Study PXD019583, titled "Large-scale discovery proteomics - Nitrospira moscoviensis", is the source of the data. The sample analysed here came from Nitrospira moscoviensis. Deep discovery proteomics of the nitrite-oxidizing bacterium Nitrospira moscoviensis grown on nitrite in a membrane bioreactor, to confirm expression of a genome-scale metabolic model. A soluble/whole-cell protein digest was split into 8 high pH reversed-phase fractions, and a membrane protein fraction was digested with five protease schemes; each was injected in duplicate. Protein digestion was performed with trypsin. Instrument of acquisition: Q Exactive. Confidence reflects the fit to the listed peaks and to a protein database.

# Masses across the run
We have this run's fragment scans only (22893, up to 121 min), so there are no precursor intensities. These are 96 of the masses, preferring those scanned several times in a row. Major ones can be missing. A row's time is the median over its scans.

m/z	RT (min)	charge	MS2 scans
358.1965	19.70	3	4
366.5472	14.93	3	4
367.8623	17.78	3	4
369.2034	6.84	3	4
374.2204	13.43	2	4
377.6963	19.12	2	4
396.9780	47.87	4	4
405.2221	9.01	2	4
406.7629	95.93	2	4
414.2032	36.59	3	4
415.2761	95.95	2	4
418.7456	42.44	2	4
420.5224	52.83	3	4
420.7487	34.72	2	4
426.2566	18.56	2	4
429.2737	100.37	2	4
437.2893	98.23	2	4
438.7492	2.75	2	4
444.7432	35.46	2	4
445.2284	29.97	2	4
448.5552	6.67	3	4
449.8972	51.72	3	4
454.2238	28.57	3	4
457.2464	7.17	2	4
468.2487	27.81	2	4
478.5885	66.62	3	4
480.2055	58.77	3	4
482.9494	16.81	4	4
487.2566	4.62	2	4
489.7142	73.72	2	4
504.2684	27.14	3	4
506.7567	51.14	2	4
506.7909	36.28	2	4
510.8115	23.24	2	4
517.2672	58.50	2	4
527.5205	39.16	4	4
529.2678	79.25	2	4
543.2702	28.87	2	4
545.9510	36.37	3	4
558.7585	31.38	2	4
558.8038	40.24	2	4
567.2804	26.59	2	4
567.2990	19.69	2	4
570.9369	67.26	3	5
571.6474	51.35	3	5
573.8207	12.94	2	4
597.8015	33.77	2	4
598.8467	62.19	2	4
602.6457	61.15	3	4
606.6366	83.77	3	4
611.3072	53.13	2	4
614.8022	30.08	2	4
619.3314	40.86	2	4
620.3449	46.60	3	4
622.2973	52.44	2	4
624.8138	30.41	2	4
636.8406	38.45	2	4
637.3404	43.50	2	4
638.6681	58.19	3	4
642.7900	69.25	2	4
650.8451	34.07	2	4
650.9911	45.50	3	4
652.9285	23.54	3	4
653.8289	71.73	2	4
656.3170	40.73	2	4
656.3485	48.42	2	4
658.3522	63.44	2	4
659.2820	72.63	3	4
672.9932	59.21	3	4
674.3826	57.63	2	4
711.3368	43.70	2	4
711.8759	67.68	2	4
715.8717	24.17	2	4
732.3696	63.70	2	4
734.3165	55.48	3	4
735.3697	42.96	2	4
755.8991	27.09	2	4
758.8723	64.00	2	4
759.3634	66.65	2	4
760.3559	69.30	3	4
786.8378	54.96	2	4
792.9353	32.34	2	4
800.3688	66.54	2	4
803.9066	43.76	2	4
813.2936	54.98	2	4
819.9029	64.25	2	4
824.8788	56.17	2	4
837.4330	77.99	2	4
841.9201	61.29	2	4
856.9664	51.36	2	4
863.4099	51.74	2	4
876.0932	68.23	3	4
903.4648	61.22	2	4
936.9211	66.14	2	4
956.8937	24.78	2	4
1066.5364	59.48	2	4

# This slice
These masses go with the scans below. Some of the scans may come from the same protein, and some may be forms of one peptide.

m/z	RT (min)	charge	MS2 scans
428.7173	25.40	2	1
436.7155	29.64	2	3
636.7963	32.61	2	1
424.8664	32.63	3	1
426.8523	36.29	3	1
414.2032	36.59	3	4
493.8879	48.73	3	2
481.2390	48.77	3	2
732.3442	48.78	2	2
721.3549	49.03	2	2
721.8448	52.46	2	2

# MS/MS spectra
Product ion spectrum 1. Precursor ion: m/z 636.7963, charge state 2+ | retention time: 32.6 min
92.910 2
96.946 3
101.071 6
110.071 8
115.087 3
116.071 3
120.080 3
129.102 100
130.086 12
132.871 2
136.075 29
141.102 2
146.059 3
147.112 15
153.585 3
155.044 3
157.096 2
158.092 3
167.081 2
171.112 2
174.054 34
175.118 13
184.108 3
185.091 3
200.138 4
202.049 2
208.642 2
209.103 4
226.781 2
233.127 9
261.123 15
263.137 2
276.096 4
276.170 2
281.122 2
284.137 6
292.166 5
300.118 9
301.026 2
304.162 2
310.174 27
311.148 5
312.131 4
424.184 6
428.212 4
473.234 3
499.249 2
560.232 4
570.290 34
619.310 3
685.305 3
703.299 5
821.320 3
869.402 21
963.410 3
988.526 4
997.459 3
Fragment matches: {"y(1)+ +K": 147.112, "y(2)+ +Y": 310.174, "y(3)+ +Y": 473.234, "y(4)+ +P": 570.290, "y(7)+ +PSD": 869.402, "y(8)++ +K": 499.249, "b(2)+ +GW(diox)": 276.096, "b(6)+": 703.299, "b(8)+ +PY": 963.410, "y(1)-H2O+": 129.102, "y(1)-NH3+": 130.086, "y(2)-H2O+": 292.166, "int PSD": 300.118, "int PYY": 424.184, "int KPSD": 428.212, "int PSDPY": 560.232, "imm. Y": 136.075}
Proposed peptide: GW(diox)KPSDPYYK
Certainty: 0.90
Other possibilities: none in contention

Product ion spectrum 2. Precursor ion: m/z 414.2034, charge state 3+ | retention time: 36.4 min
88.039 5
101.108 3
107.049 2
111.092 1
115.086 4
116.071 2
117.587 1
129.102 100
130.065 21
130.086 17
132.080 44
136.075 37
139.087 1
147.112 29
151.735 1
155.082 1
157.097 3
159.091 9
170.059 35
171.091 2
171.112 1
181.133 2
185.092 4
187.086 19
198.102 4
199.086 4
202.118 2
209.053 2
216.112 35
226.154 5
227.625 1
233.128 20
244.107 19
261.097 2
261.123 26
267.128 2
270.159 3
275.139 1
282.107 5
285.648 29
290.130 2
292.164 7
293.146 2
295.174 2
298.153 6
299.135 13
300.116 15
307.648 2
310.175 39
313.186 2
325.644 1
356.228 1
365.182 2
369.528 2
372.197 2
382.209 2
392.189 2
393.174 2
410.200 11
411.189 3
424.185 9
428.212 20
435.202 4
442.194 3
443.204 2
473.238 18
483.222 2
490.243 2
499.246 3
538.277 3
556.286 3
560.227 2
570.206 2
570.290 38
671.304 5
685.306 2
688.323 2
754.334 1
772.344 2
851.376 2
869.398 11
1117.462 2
Compared with scan 1, this peptide measures about 31.99 Da lighter. Recurring here: that scan's y(1)+, y(2)+, y(3)+, y(4)+, y(7)+ and y(8)++. Moved by the same mass: that scan's b(2)+ to 244.107, b(6)+ to 671.304.
Fragment matches: {"y(1)+ +K": 147.112, "y(2)+ +Y": 310.175, "y(3)+ +Y": 473.238, "y(4)+ +P": 570.290, "y(4)++": 285.648, "y(5)+ +D": 685.306, "y(6)+ +S": 772.344, "y(7)+ +P": 869.398, "y(7)++": 435.202, "y(8)++ +K": 499.246, "b(2)+ +GW": 244.107, "b(3)+ +K": 372.197, "b(5)+ +PS": 556.286, "b(6)+ +D": 671.304, "y(1)-H2O+": 129.102, "y(1)-NH3+": 130.086, "y(2)-H2O+": 292.164, "y(2)-NH3+": 293.146, "y(6)-H2O+": 754.334, "y(7)-H2O+": 851.376, "y(8)-H2O++": 490.243, "b(5)-H2O+": 538.277, "a(2)+": 216.112, "int PS-CO": 157.097, "int PS": 185.092, "int KP": 226.154, "int PY-CO": 233.128, "int PY": 261.123, "int PSD-H2O": 282.107, "int KPS-H2O": 295.174, "int PSD": 300.116, "int KPS": 313.186, "int PYY": 424.185, "int KPSD": 428.212, "imm. D": 88.039, "imm. K": 101.108, "imm. Y": 136.075, "imm. W": 159.091}
Proposed peptide: GWKPSDPYYK
Certainty: 0.99
Other possibilities: none in contention

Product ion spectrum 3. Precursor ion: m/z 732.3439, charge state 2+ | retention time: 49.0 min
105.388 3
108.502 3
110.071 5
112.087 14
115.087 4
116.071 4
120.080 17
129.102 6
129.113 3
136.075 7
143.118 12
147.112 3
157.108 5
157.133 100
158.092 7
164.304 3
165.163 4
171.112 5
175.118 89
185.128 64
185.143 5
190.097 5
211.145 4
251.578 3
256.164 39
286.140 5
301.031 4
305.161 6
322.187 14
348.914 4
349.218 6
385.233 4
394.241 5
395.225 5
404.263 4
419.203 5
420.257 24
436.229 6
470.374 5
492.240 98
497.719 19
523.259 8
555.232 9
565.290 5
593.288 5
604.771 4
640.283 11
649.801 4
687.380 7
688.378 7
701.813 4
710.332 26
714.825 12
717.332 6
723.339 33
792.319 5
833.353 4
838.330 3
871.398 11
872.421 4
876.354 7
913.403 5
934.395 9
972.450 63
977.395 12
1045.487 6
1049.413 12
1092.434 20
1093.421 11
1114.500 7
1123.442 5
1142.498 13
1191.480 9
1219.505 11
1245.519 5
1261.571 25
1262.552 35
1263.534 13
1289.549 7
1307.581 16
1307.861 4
Fragment matches: {"y(1)+ +R": 175.118, "y(2)+ +F": 322.187, "y(3)+ +N": 436.229, "y(4)+ +S": 523.259, "y(7)+ +GYQ": 871.398, "y(8)+ +T": 972.450, "y(9)++ +D(na)": 555.232, "y(10)++ +V": 604.771, "y(11)++ +A": 640.283, "b(2)+ +AI": 185.128, "b(3)+ +A": 256.164, "b(5)+ +VD(na)": 492.240, "b(6)+ +T": 593.288, "b(11)+": 1142.498, "y(1)-H2O+": 157.108, "y(1)-NH3+": 158.092, "y(2)-NH3+": 305.161, "y(3)-NH3+": 419.203, "y(9)-NH3+": 1092.434, "a(2)+": 157.133, "a(6)+": 565.290, "p-H2O++": 723.339, "int AV-CO": 143.118, "int AV": 171.112, "imm. R-NH3": 112.087, "imm. F": 120.080, "imm. R": 129.113, "imm. Y": 136.075}
Proposed peptide: AIAVDTGYQSNFR with a sodium ion in place of a proton (+21.982 Da) (unlocalised)
Certainty: 0.90
Other possibilities: none in contention

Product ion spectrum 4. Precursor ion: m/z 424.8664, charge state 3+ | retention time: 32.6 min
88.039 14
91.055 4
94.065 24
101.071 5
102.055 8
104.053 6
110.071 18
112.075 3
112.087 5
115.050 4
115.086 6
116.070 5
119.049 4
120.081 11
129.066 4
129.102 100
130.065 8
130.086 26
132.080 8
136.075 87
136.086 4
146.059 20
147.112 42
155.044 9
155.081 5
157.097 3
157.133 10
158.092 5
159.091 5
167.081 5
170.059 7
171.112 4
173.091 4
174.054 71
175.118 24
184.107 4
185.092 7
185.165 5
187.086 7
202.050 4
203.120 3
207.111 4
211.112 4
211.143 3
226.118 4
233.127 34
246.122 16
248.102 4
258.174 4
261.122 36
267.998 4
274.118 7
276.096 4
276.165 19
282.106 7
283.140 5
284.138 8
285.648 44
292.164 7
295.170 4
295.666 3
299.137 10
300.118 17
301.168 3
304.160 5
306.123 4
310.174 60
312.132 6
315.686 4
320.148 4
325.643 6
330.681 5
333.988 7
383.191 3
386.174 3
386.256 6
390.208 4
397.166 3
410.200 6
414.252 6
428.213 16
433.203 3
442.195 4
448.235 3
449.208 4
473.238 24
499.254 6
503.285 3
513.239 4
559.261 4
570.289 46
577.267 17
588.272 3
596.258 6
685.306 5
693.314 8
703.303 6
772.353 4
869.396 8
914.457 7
The same neutral mass as scan 1, in a different charge state and at about the same time. Shared peaks include that scan's b(2)+, b(6)+, y(1)+, y(2)+, y(3)+, y(4)+, y(7)+ and y(8)++.
Fragment matches: {"y(1)+ +K": 147.112, "y(2)+ +Y": 310.174, "y(3)+ +Y": 473.238, "y(4)+ +P": 570.289, "y(4)++": 285.648, "y(5)+ +D": 685.306, "y(6)+ +S": 772.353, "y(7)+ +P": 869.396, "y(8)++ +K": 499.254, "b(2)+ +GW(diox)": 276.096, "b(5)+ +KPS": 588.272, "b(6)+ +D": 703.303, "y(1)-H2O+": 129.102, "y(1)-NH3+": 130.086, "y(2)-H2O+": 292.164, "b(3)-H2O+": 386.174, "a(2)+": 248.102, "int PSD-H2O": 282.106, "int PSD": 300.118, "int KPSD": 428.213, "imm. D": 88.039, "imm. Y": 136.075, "imm. W": 159.091}
Proposed peptide: GW(diox)KPSDPYYK
Certainty: 0.90
Other possibilities: none in contention

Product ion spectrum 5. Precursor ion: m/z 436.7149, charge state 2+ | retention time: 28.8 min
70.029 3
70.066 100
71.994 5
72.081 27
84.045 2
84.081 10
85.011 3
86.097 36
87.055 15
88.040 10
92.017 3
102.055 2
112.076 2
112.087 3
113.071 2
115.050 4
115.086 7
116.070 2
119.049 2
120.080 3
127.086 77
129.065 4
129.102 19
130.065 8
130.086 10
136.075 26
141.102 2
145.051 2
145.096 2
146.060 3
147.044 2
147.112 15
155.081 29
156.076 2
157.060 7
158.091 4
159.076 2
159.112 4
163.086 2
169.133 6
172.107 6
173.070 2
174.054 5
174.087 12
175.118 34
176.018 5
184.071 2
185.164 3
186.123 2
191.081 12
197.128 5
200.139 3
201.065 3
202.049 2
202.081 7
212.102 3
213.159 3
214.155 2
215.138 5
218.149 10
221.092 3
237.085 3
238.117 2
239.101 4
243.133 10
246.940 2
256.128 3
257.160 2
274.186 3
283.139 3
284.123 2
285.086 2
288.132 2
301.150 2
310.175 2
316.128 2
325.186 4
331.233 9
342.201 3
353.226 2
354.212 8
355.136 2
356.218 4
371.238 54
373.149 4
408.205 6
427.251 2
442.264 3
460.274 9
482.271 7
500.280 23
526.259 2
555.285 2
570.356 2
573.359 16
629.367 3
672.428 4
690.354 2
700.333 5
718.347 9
Fragment matches: {"y(1)+ +R": 175.118, "y(2)+ +V": 274.186, "y(3)+ +P": 371.238, "y(4)+ +E": 500.280, "y(5)+ +W(diox)": 718.347, "y(6)++ +P": 408.205, "b(2)+ +GP": 155.081, "b(3)+ +W(diox)": 373.149, "y(1)-NH3+": 158.091, "y(2)-NH3+": 257.160, "y(3)-H2O+": 353.226, "y(3)-NH3+": 354.212, "y(4)-H2O+": 482.271, "y(5)-H2O+": 700.333, "b(3)-H2O+": 355.136, "a(2)+": 127.086, "int PV-CO": 169.133, "int PV": 197.128, "int PW(diox)-CO": 288.132, "int PW(diox)": 316.128, "imm. P": 70.066, "imm. V": 72.081, "imm. E-H2O": 84.045, "imm. E": 102.055, "imm. R-NH3": 112.087}
Proposed peptide: GPW(diox)EPVR
Certainty: 0.90
Other possibilities: none in contention

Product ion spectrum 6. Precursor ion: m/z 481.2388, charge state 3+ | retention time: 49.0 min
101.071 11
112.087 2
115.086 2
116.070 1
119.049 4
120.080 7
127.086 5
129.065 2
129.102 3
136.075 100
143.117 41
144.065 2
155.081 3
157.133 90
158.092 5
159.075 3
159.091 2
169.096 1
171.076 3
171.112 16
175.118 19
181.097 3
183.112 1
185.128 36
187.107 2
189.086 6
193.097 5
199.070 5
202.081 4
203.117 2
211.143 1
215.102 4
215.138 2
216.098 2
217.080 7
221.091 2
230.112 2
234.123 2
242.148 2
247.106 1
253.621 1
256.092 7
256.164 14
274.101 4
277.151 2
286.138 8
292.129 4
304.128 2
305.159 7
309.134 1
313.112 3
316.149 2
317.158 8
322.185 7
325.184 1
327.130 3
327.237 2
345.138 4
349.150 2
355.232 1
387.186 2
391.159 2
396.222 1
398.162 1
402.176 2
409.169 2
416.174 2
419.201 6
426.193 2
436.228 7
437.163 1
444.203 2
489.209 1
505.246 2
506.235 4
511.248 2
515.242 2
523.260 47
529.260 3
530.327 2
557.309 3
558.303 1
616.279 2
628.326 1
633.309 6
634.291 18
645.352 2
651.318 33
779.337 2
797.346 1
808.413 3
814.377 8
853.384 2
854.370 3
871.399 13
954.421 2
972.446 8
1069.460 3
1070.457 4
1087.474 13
Against scan 3, the neutral mass is about 21.98 Da lighter. Shared peaks include scan 3's b(2)+, b(3)+, y(1)+, y(2)+, y(3)+, y(4)+, y(7)+ and y(8)+.
Fragment matches: {"y(1)+ +R": 175.118, "y(2)+ +F": 322.185, "y(3)+ +N": 436.228, "y(4)+ +S": 523.260, "y(5)+ +Q": 651.318, "y(6)+ +Y": 814.377, "y(7)+ +G": 871.399, "y(8)+ +T": 972.446, "y(9)+ +D": 1087.474, "b(2)+ +AI": 185.128, "b(3)+ +A": 256.164, "b(4)+ +V": 355.232, "b(7)+ +DTG": 628.326, "y(1)-NH3+": 158.092, "y(2)-NH3+": 305.159, "y(3)-NH3+": 419.201, "y(4)-H2O+": 505.246, "y(4)-NH3+": 506.235, "y(4)-NH3++": 253.621, "y(5)-H2O+": 633.309, "y(5)-NH3+": 634.291, "y(5)-H2O++": 317.158, "y(6)-NH3+": 797.346, "y(7)-H2O+": 853.384, "y(7)-NH3+": 854.370, "y(9)-H2O+": 1069.460, "y(9)-NH3+": 1070.457, "a(2)+": 157.133, "a(4)+": 327.237, "int AV-CO": 143.117, "int TG": 159.075, "int AV": 171.112, "int VD-CO": 187.107, "int DT-CO": 189.086, "int GY-CO": 193.097, "int DT-H2O": 199.070, "int SN": 202.081, "int VD": 215.102, "int QS": 216.098, "int DT": 217.080, "int GY": 221.091, "int DTG-H2O": 256.092, "int DTG": 274.101, "int AVD": 286.138, "int YQ": 292.129, "int VDT": 316.149, "int GYQ": 349.150, "int AVDT": 387.186, "int DTGY": 437.163, "imm. Q": 101.071, "imm. R-NH3": 112.087, "imm. F": 120.080, "imm. Y": 136.075}
Proposed peptide: AIAVDTGYQSNFR
Certainty: 0.99
Other possibilities: none in contention

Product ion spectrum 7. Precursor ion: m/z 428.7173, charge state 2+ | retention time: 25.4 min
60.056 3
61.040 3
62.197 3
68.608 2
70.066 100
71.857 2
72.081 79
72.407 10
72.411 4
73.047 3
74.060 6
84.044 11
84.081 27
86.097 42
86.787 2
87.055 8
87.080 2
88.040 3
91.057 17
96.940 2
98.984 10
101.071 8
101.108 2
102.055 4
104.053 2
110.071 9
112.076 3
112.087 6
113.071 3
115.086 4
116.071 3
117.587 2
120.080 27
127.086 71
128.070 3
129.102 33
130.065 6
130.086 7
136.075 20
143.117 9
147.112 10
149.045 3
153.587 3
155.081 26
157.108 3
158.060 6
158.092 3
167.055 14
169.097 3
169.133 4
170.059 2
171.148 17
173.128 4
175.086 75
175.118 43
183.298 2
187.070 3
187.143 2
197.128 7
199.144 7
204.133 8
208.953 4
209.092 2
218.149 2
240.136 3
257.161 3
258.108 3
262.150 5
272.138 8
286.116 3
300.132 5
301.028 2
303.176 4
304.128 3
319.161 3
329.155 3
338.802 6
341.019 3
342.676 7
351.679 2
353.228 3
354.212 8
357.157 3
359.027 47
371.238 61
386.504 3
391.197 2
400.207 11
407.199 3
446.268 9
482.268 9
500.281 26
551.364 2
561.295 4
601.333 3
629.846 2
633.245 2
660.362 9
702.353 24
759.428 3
Compared with scan 5, the neutral mass is about 16.00 Da lighter. Shared peaks include scan 5's b(2)+, y(1)+, y(3)+ and y(4)+. Moved by the same mass, divided by the ion's charge: scan 5's b(3)+ to 357.157, y(5)+ to 702.353, y(6)++ to 400.207.
Fragment matches: {"y(1)+ +R": 175.118, "y(3)+ +PV": 371.238, "y(4)+ +E": 500.281, "y(5)+ +W(ox)": 702.353, "y(5)++": 351.679, "y(6)++ +P": 400.207, "b(2)+ +GP": 155.081, "b(3)+ +W(ox)": 357.157, "y(1)-H2O+": 157.108, "y(1)-NH3+": 158.092, "y(2)-NH3+": 257.161, "y(3)-H2O+": 353.228, "y(3)-NH3+": 354.212, "y(4)-H2O+": 482.268, "y(5)-H2O++": 342.676, "a(2)+": 127.086, "a(3)+": 329.155, "int PV-CO": 169.133, "int PV": 197.128, "int PW(ox)-CO": 272.138, "int PW(ox)": 300.132, "imm. P": 70.066, "imm. V": 72.081, "imm. E-H2O": 84.044, "imm. E": 102.055, "imm. R-NH3": 112.087}
Proposed peptide: GPW(ox)EPVR
Certainty: 0.90
Other possibilities: none in contention

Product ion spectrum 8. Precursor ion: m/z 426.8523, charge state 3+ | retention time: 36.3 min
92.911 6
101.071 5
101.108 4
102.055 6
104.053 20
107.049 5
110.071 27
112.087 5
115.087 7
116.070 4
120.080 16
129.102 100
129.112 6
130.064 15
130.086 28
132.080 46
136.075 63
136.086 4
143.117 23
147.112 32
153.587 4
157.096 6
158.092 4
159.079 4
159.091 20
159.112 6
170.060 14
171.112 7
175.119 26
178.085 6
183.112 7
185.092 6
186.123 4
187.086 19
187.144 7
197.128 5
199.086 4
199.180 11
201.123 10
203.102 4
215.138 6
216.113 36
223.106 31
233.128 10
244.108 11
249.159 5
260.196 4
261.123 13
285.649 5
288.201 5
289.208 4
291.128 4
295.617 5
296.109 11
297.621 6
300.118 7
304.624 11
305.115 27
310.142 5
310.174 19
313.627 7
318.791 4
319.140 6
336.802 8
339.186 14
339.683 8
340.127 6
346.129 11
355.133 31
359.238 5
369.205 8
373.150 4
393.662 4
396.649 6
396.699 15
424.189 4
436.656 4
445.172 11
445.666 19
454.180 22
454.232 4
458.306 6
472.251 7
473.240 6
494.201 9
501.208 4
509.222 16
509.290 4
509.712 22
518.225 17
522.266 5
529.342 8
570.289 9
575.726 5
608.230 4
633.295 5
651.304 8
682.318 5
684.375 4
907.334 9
Against scan 2, this peptide measures about 37.95 Da heavier. Recurring here: that scan's b(2)+, y(1)+, y(2)+, y(3)+, y(4)+ and y(4)++. Moved by the same mass, divided by the ion's charge: that scan's y(7)+ to 907.334, y(7)++ to 454.180, y(8)++ to 518.225.
Fragment matches: {"y(1)+ +K": 147.112, "y(2)+ +Y": 310.174, "y(3)+ +Y": 473.240, "y(4)+ +P": 570.289, "y(4)++": 285.649, "y(7)+ +PSD(ca)": 907.334, "y(7)++": 454.180, "y(8)++ +K": 518.225, "b(2)+ +GW": 244.108, "b(6)++": 355.133, "y(1)-H2O+": 129.102, "y(1)-NH3+": 130.086, "y(6)-H2O++": 396.649, "y(7)-H2O++": 445.172, "y(7)-NH3++": 445.666, "y(8)-H2O++": 509.222, "y(8)-NH3++": 509.712, "b(6)-H2O++": 346.129, "a(2)+": 216.113, "int PYY": 424.189, "imm. K": 101.108, "imm. Y": 136.075, "imm. W": 159.091}
Proposed peptide: GWKPSDPYYK with a calcium ion in place of two protons (+37.947 Da); the site is not settled
Certainty: 0.90
Other possibilities: none in contention

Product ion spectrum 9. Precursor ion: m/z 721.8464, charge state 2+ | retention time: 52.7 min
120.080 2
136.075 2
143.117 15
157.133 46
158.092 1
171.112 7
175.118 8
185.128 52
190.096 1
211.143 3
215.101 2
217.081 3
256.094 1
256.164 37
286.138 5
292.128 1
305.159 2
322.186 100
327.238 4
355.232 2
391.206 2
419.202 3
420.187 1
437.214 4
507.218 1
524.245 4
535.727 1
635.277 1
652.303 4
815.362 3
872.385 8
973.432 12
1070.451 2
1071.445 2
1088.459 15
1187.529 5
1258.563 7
Compared with scan 6, the neutral mass is about 0.98 Da heavier. Recurring here: scan 6's b(2)+, b(3)+, b(4)+, y(1)+ and y(2)+. Moved by the same mass: that scan's y(3)+ to 437.214, y(4)+ to 524.245, y(5)+ to 652.303, y(6)+ to 815.362, y(7)+ to 872.385.
Fragment matches: {"y(1)+ +R": 175.118, "y(2)+ +F": 322.186, "y(3)+ +N(deam)": 437.214, "y(4)+ +S": 524.245, "y(5)+ +Q": 652.303, "y(6)+ +Y": 815.362, "y(7)+ +G": 872.385, "y(8)+ +T": 973.432, "y(9)+ +D": 1088.459, "y(10)+ +V": 1187.529, "y(11)+ +A": 1258.563, "b(2)+ +AI": 185.128, "b(3)+ +A": 256.164, "b(4)+ +V": 355.232, "y(1)-NH3+": 158.092, "y(2)-NH3+": 305.159, "y(3)-H2O+": 419.202, "y(3)-NH3+": 420.187, "y(4)-NH3+": 507.218, "y(5)-NH3+": 635.277, "y(9)-H2O+": 1070.451, "y(9)-H2O++": 535.727, "a(2)+": 157.133, "a(4)+": 327.238, "int AV-CO": 143.117, "int AV": 171.112, "int VD": 215.101, "int DT": 217.081, "int AVD": 286.138, "int YQ": 292.128, "imm. F": 120.080, "imm. Y": 136.075, "y(9)-H2O+ isotope": 1071.445}
Proposed peptide: AIAVDTGYQSN(deam)FR
Certainty: 0.99
Other possibilities: none in contention

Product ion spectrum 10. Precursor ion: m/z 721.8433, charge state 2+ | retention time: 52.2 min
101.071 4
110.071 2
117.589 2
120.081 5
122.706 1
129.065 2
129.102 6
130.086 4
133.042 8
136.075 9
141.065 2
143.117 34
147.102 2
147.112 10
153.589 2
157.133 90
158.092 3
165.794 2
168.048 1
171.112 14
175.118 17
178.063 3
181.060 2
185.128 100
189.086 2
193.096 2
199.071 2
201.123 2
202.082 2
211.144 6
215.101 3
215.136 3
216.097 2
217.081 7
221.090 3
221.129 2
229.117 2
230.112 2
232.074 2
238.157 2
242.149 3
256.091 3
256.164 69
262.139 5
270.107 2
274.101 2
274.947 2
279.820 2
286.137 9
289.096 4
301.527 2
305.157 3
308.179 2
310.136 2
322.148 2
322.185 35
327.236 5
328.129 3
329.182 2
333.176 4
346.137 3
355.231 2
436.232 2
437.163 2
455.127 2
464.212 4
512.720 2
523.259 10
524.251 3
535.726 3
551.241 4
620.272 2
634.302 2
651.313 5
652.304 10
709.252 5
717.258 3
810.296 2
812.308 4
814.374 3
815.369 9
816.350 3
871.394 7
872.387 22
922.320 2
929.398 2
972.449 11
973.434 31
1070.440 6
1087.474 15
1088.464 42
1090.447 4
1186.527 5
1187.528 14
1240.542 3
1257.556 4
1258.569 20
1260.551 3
Same precursor as scan 9 and at about the same time. A modification may sit on another residue here, which would move the fragments between the two sites. Shared peaks include scan 9's y(2)+, y(5)+, y(6)+, y(7)+, y(8)+, y(9)+, y(10)+ and y(11)+.
Fragment matches: {"y(1)+ +R": 175.118, "y(2)+ +F": 322.185, "y(3)+ +N": 436.232, "y(4)+ +S": 523.259, "y(5)+ +Q(deam)": 652.304, "y(6)+ +Y": 815.369, "y(7)+ +G": 872.387, "y(8)+ +T": 973.434, "y(9)+ +D": 1088.464, "y(10)+ +V": 1187.528, "y(11)+ +A": 1258.569, "b(2)+ +AI": 185.128, "b(3)+ +A": 256.164, "b(4)+ +V": 355.231, "y(1)-NH3+": 158.092, "y(2)-NH3+": 305.157, "y(9)-H2O+": 1070.440, "y(9)-H2O++": 535.726, "y(11)-H2O+": 1240.542, "b(3)-H2O+": 238.157, "a(2)+": 157.133, "a(4)+": 327.236, "int AV-CO": 143.117, "int AV": 171.112, "int DT-CO": 189.086, "int GY-CO": 193.096, "int DT-H2O": 199.071, "int SN": 202.082, "int VD": 215.101, "int DT": 217.081, "int GY": 221.090, "int DTG-H2O": 256.091, "int DTG": 274.101, "int AVD": 286.137, "int DTGY": 437.163, "imm. F": 120.081, "imm. Y": 136.075}
Proposed peptide: AIAVDTGYQ(deam)SNFR
Certainty: 0.90
Other possibilities: AIAVDTGYQSN(deam)FR (0.05)

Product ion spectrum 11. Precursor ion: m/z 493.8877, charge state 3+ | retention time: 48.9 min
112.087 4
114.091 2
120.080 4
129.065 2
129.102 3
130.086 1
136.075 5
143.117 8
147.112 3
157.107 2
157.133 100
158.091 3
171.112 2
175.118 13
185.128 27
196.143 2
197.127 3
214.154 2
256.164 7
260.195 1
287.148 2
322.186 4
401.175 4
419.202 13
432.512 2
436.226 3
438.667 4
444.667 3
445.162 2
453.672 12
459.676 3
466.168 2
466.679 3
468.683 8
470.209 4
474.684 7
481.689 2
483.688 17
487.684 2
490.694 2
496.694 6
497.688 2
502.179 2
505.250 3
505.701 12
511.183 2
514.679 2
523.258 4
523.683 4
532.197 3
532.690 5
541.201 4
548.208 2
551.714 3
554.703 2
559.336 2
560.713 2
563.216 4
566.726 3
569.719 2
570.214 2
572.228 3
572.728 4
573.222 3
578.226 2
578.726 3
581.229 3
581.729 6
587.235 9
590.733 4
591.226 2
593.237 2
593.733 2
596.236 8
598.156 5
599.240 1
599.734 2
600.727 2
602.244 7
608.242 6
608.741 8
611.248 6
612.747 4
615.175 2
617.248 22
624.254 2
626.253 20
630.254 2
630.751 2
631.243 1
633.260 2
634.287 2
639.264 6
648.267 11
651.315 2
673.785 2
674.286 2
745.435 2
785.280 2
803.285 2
Compared with scan 6, this peptide measures about 37.95 Da heavier. Shared peaks include scan 6's b(2)+, b(3)+, y(1)+, y(2)+, y(3)+, y(4)+ and y(5)+.
Fragment matches: {"y(1)+ +R": 175.118, "y(2)+ +F": 322.186, "y(3)+ +N": 436.226, "y(4)+ +S": 523.258, "y(5)+ +Q": 651.315, "y(9)++": 563.216, "y(10)++ +V": 612.747, "y(11)++ +A": 648.267, "y(11)+++": 432.512, "y(12)+++ +I": 470.209, "b(2)+ +AI": 185.128, "b(3)+ +A": 256.164, "y(1)-H2O+": 157.107, "y(1)-NH3+": 158.091, "y(3)-NH3+": 419.202, "y(4)-H2O+": 505.250, "y(5)-NH3+": 634.287, "y(9)-NH3++": 554.703, "y(11)-H2O++": 639.264, "a(2)+": 157.133, "int AV-CO": 143.117, "int AV": 171.112, "imm. R-NH3": 112.087, "imm. F": 120.080, "imm. Y": 136.075}
Proposed peptide: AIAVDTGYQSNFR, carrying a calcium ion in place of two protons (+37.947 Da) at an undetermined site
Certainty: 0.90
Other possibilities: none in contention

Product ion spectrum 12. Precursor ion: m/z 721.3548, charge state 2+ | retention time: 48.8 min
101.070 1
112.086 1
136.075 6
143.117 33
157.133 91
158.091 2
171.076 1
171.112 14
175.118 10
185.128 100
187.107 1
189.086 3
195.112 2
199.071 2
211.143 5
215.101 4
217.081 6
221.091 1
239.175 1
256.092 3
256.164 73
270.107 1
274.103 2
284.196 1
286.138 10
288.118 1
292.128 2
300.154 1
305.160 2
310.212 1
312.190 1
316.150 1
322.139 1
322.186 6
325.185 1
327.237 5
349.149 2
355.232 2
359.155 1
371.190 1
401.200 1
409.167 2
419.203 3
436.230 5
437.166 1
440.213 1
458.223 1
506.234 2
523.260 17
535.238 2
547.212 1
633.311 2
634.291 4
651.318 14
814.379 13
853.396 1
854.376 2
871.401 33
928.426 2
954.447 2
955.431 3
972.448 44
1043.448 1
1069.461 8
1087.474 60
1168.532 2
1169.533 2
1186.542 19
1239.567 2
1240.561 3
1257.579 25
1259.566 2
Same neutral mass as scan 6, in a different charge state and at about the same time. The peaks in common include that scan's y(2)+, y(3)+, y(4)+, y(5)+, y(6)+, y(7)+, y(8)+ and y(9)+.
Fragment matches: {"y(1)+ +R": 175.118, "y(2)+ +F": 322.186, "y(3)+ +N": 436.230, "y(4)+ +S": 523.260, "y(5)+ +Q": 651.318, "y(6)+ +Y": 814.379, "y(7)+ +G": 871.401, "y(8)+ +T": 972.448, "y(9)+ +D": 1087.474, "y(10)+ +V": 1186.542, "y(11)+ +A": 1257.579, "b(2)+ +AI": 185.128, "b(3)+ +A": 256.164, "b(4)+ +V": 355.232, "y(1)-NH3+": 158.091, "y(2)-NH3+": 305.160, "y(3)-NH3+": 419.203, "y(4)-NH3+": 506.234, "y(5)-H2O+": 633.311, "y(5)-NH3+": 634.291, "y(7)-H2O+": 853.396, "y(7)-NH3+": 854.376, "y(8)-H2O+": 954.447, "y(8)-NH3+": 955.431, "y(9)-H2O+": 1069.461, "y(9)-H2O++": 535.238, "y(10)-H2O+": 1168.532, "y(11)-H2O+": 1239.567, "y(11)-NH3+": 1240.561, "a(2)+": 157.133, "a(4)+": 327.237, "int AV-CO": 143.117, "int AV": 171.112, "int VD-CO": 187.107, "int DT-CO": 189.086, "int DT-H2O": 199.071, "int VD": 215.101, "int DT": 217.081, "int GY": 221.091, "int DTG-H2O": 256.092, "int DTG": 274.103, "int IAV": 284.196, "int AVD": 286.138, "int YQ": 292.128, "int VDT": 316.150, "int TGY": 322.139, "int GYQ": 349.149, "int DTGY": 437.166, "imm. Q": 101.070, "imm. R-NH3": 112.086, "imm. Y": 136.075, "y(10)-H2O+ isotope": 1169.533}
Proposed peptide: AIAVDTGYQSNFR
Certainty: 0.99
Other possibilities: none in contention

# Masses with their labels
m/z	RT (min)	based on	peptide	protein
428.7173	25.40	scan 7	GPW(ox)EPVR	Putative Nitrite oxidoreductase, alpha subunit (A0A0K2GJY5)
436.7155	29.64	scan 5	GPW(diox)EPVR	Putative Nitrite oxidoreductase, alpha subunit (A0A0K2GJY5)
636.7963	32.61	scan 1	GW(diox)KPSDPYYK	Putative Nitrite oxidoreductase, alpha subunit (A0A0K2GJY5)
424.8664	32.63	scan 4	GW(diox)KPSDPYYK	Putative Nitrite oxidoreductase, alpha subunit (A0A0K2GJY5)
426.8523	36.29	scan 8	GWKPSDPYYK with a calcium ion in place of two protons (+37.947 Da); the site is not settled	Putative Nitrite oxidoreductase, alpha subunit (A0A0K2GJY5)
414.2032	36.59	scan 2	GWKPSDPYYK	Putative Nitrite oxidoreductase, alpha subunit (A0A0K2GJY5)
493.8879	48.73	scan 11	AIAVDTGYQSNFR and a calcium ion in place of two protons (+37.947 Da), position not fixed by the fragments	Putative Nitrite oxidoreductase, alpha subunit (A0A0K2GJY5)
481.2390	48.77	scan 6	AIAVDTGYQSNFR	Putative Nitrite oxidoreductase, alpha subunit (A0A0K2GJY5)
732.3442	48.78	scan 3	AIAVDTGYQSNFR plus a sodium ion in place of a proton (+21.982 Da), site not determined	Putative Nitrite oxidoreductase, alpha subunit (A0A0K2GJY5)
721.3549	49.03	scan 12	AIAVDTGYQSNFR	Putative Nitrite oxidoreductase, alpha subunit (A0A0K2GJY5)
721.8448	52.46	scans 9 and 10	AIAVDTGYQSN(deam)FR	Putative Nitrite oxidoreductase, alpha subunit (A0A0K2GJY5)

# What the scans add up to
- Scans 1, 2, 3, 4, 5, 6, 7, 8, 9, 10, 11 and 12: 3 peptides of Putative Nitrite oxidoreductase, alpha subunit (NITMOv2_4538, A0A0K2GJY5). These scans cover residues 984-993, 1037-1049 and 1114-1120 of its 1145 residues.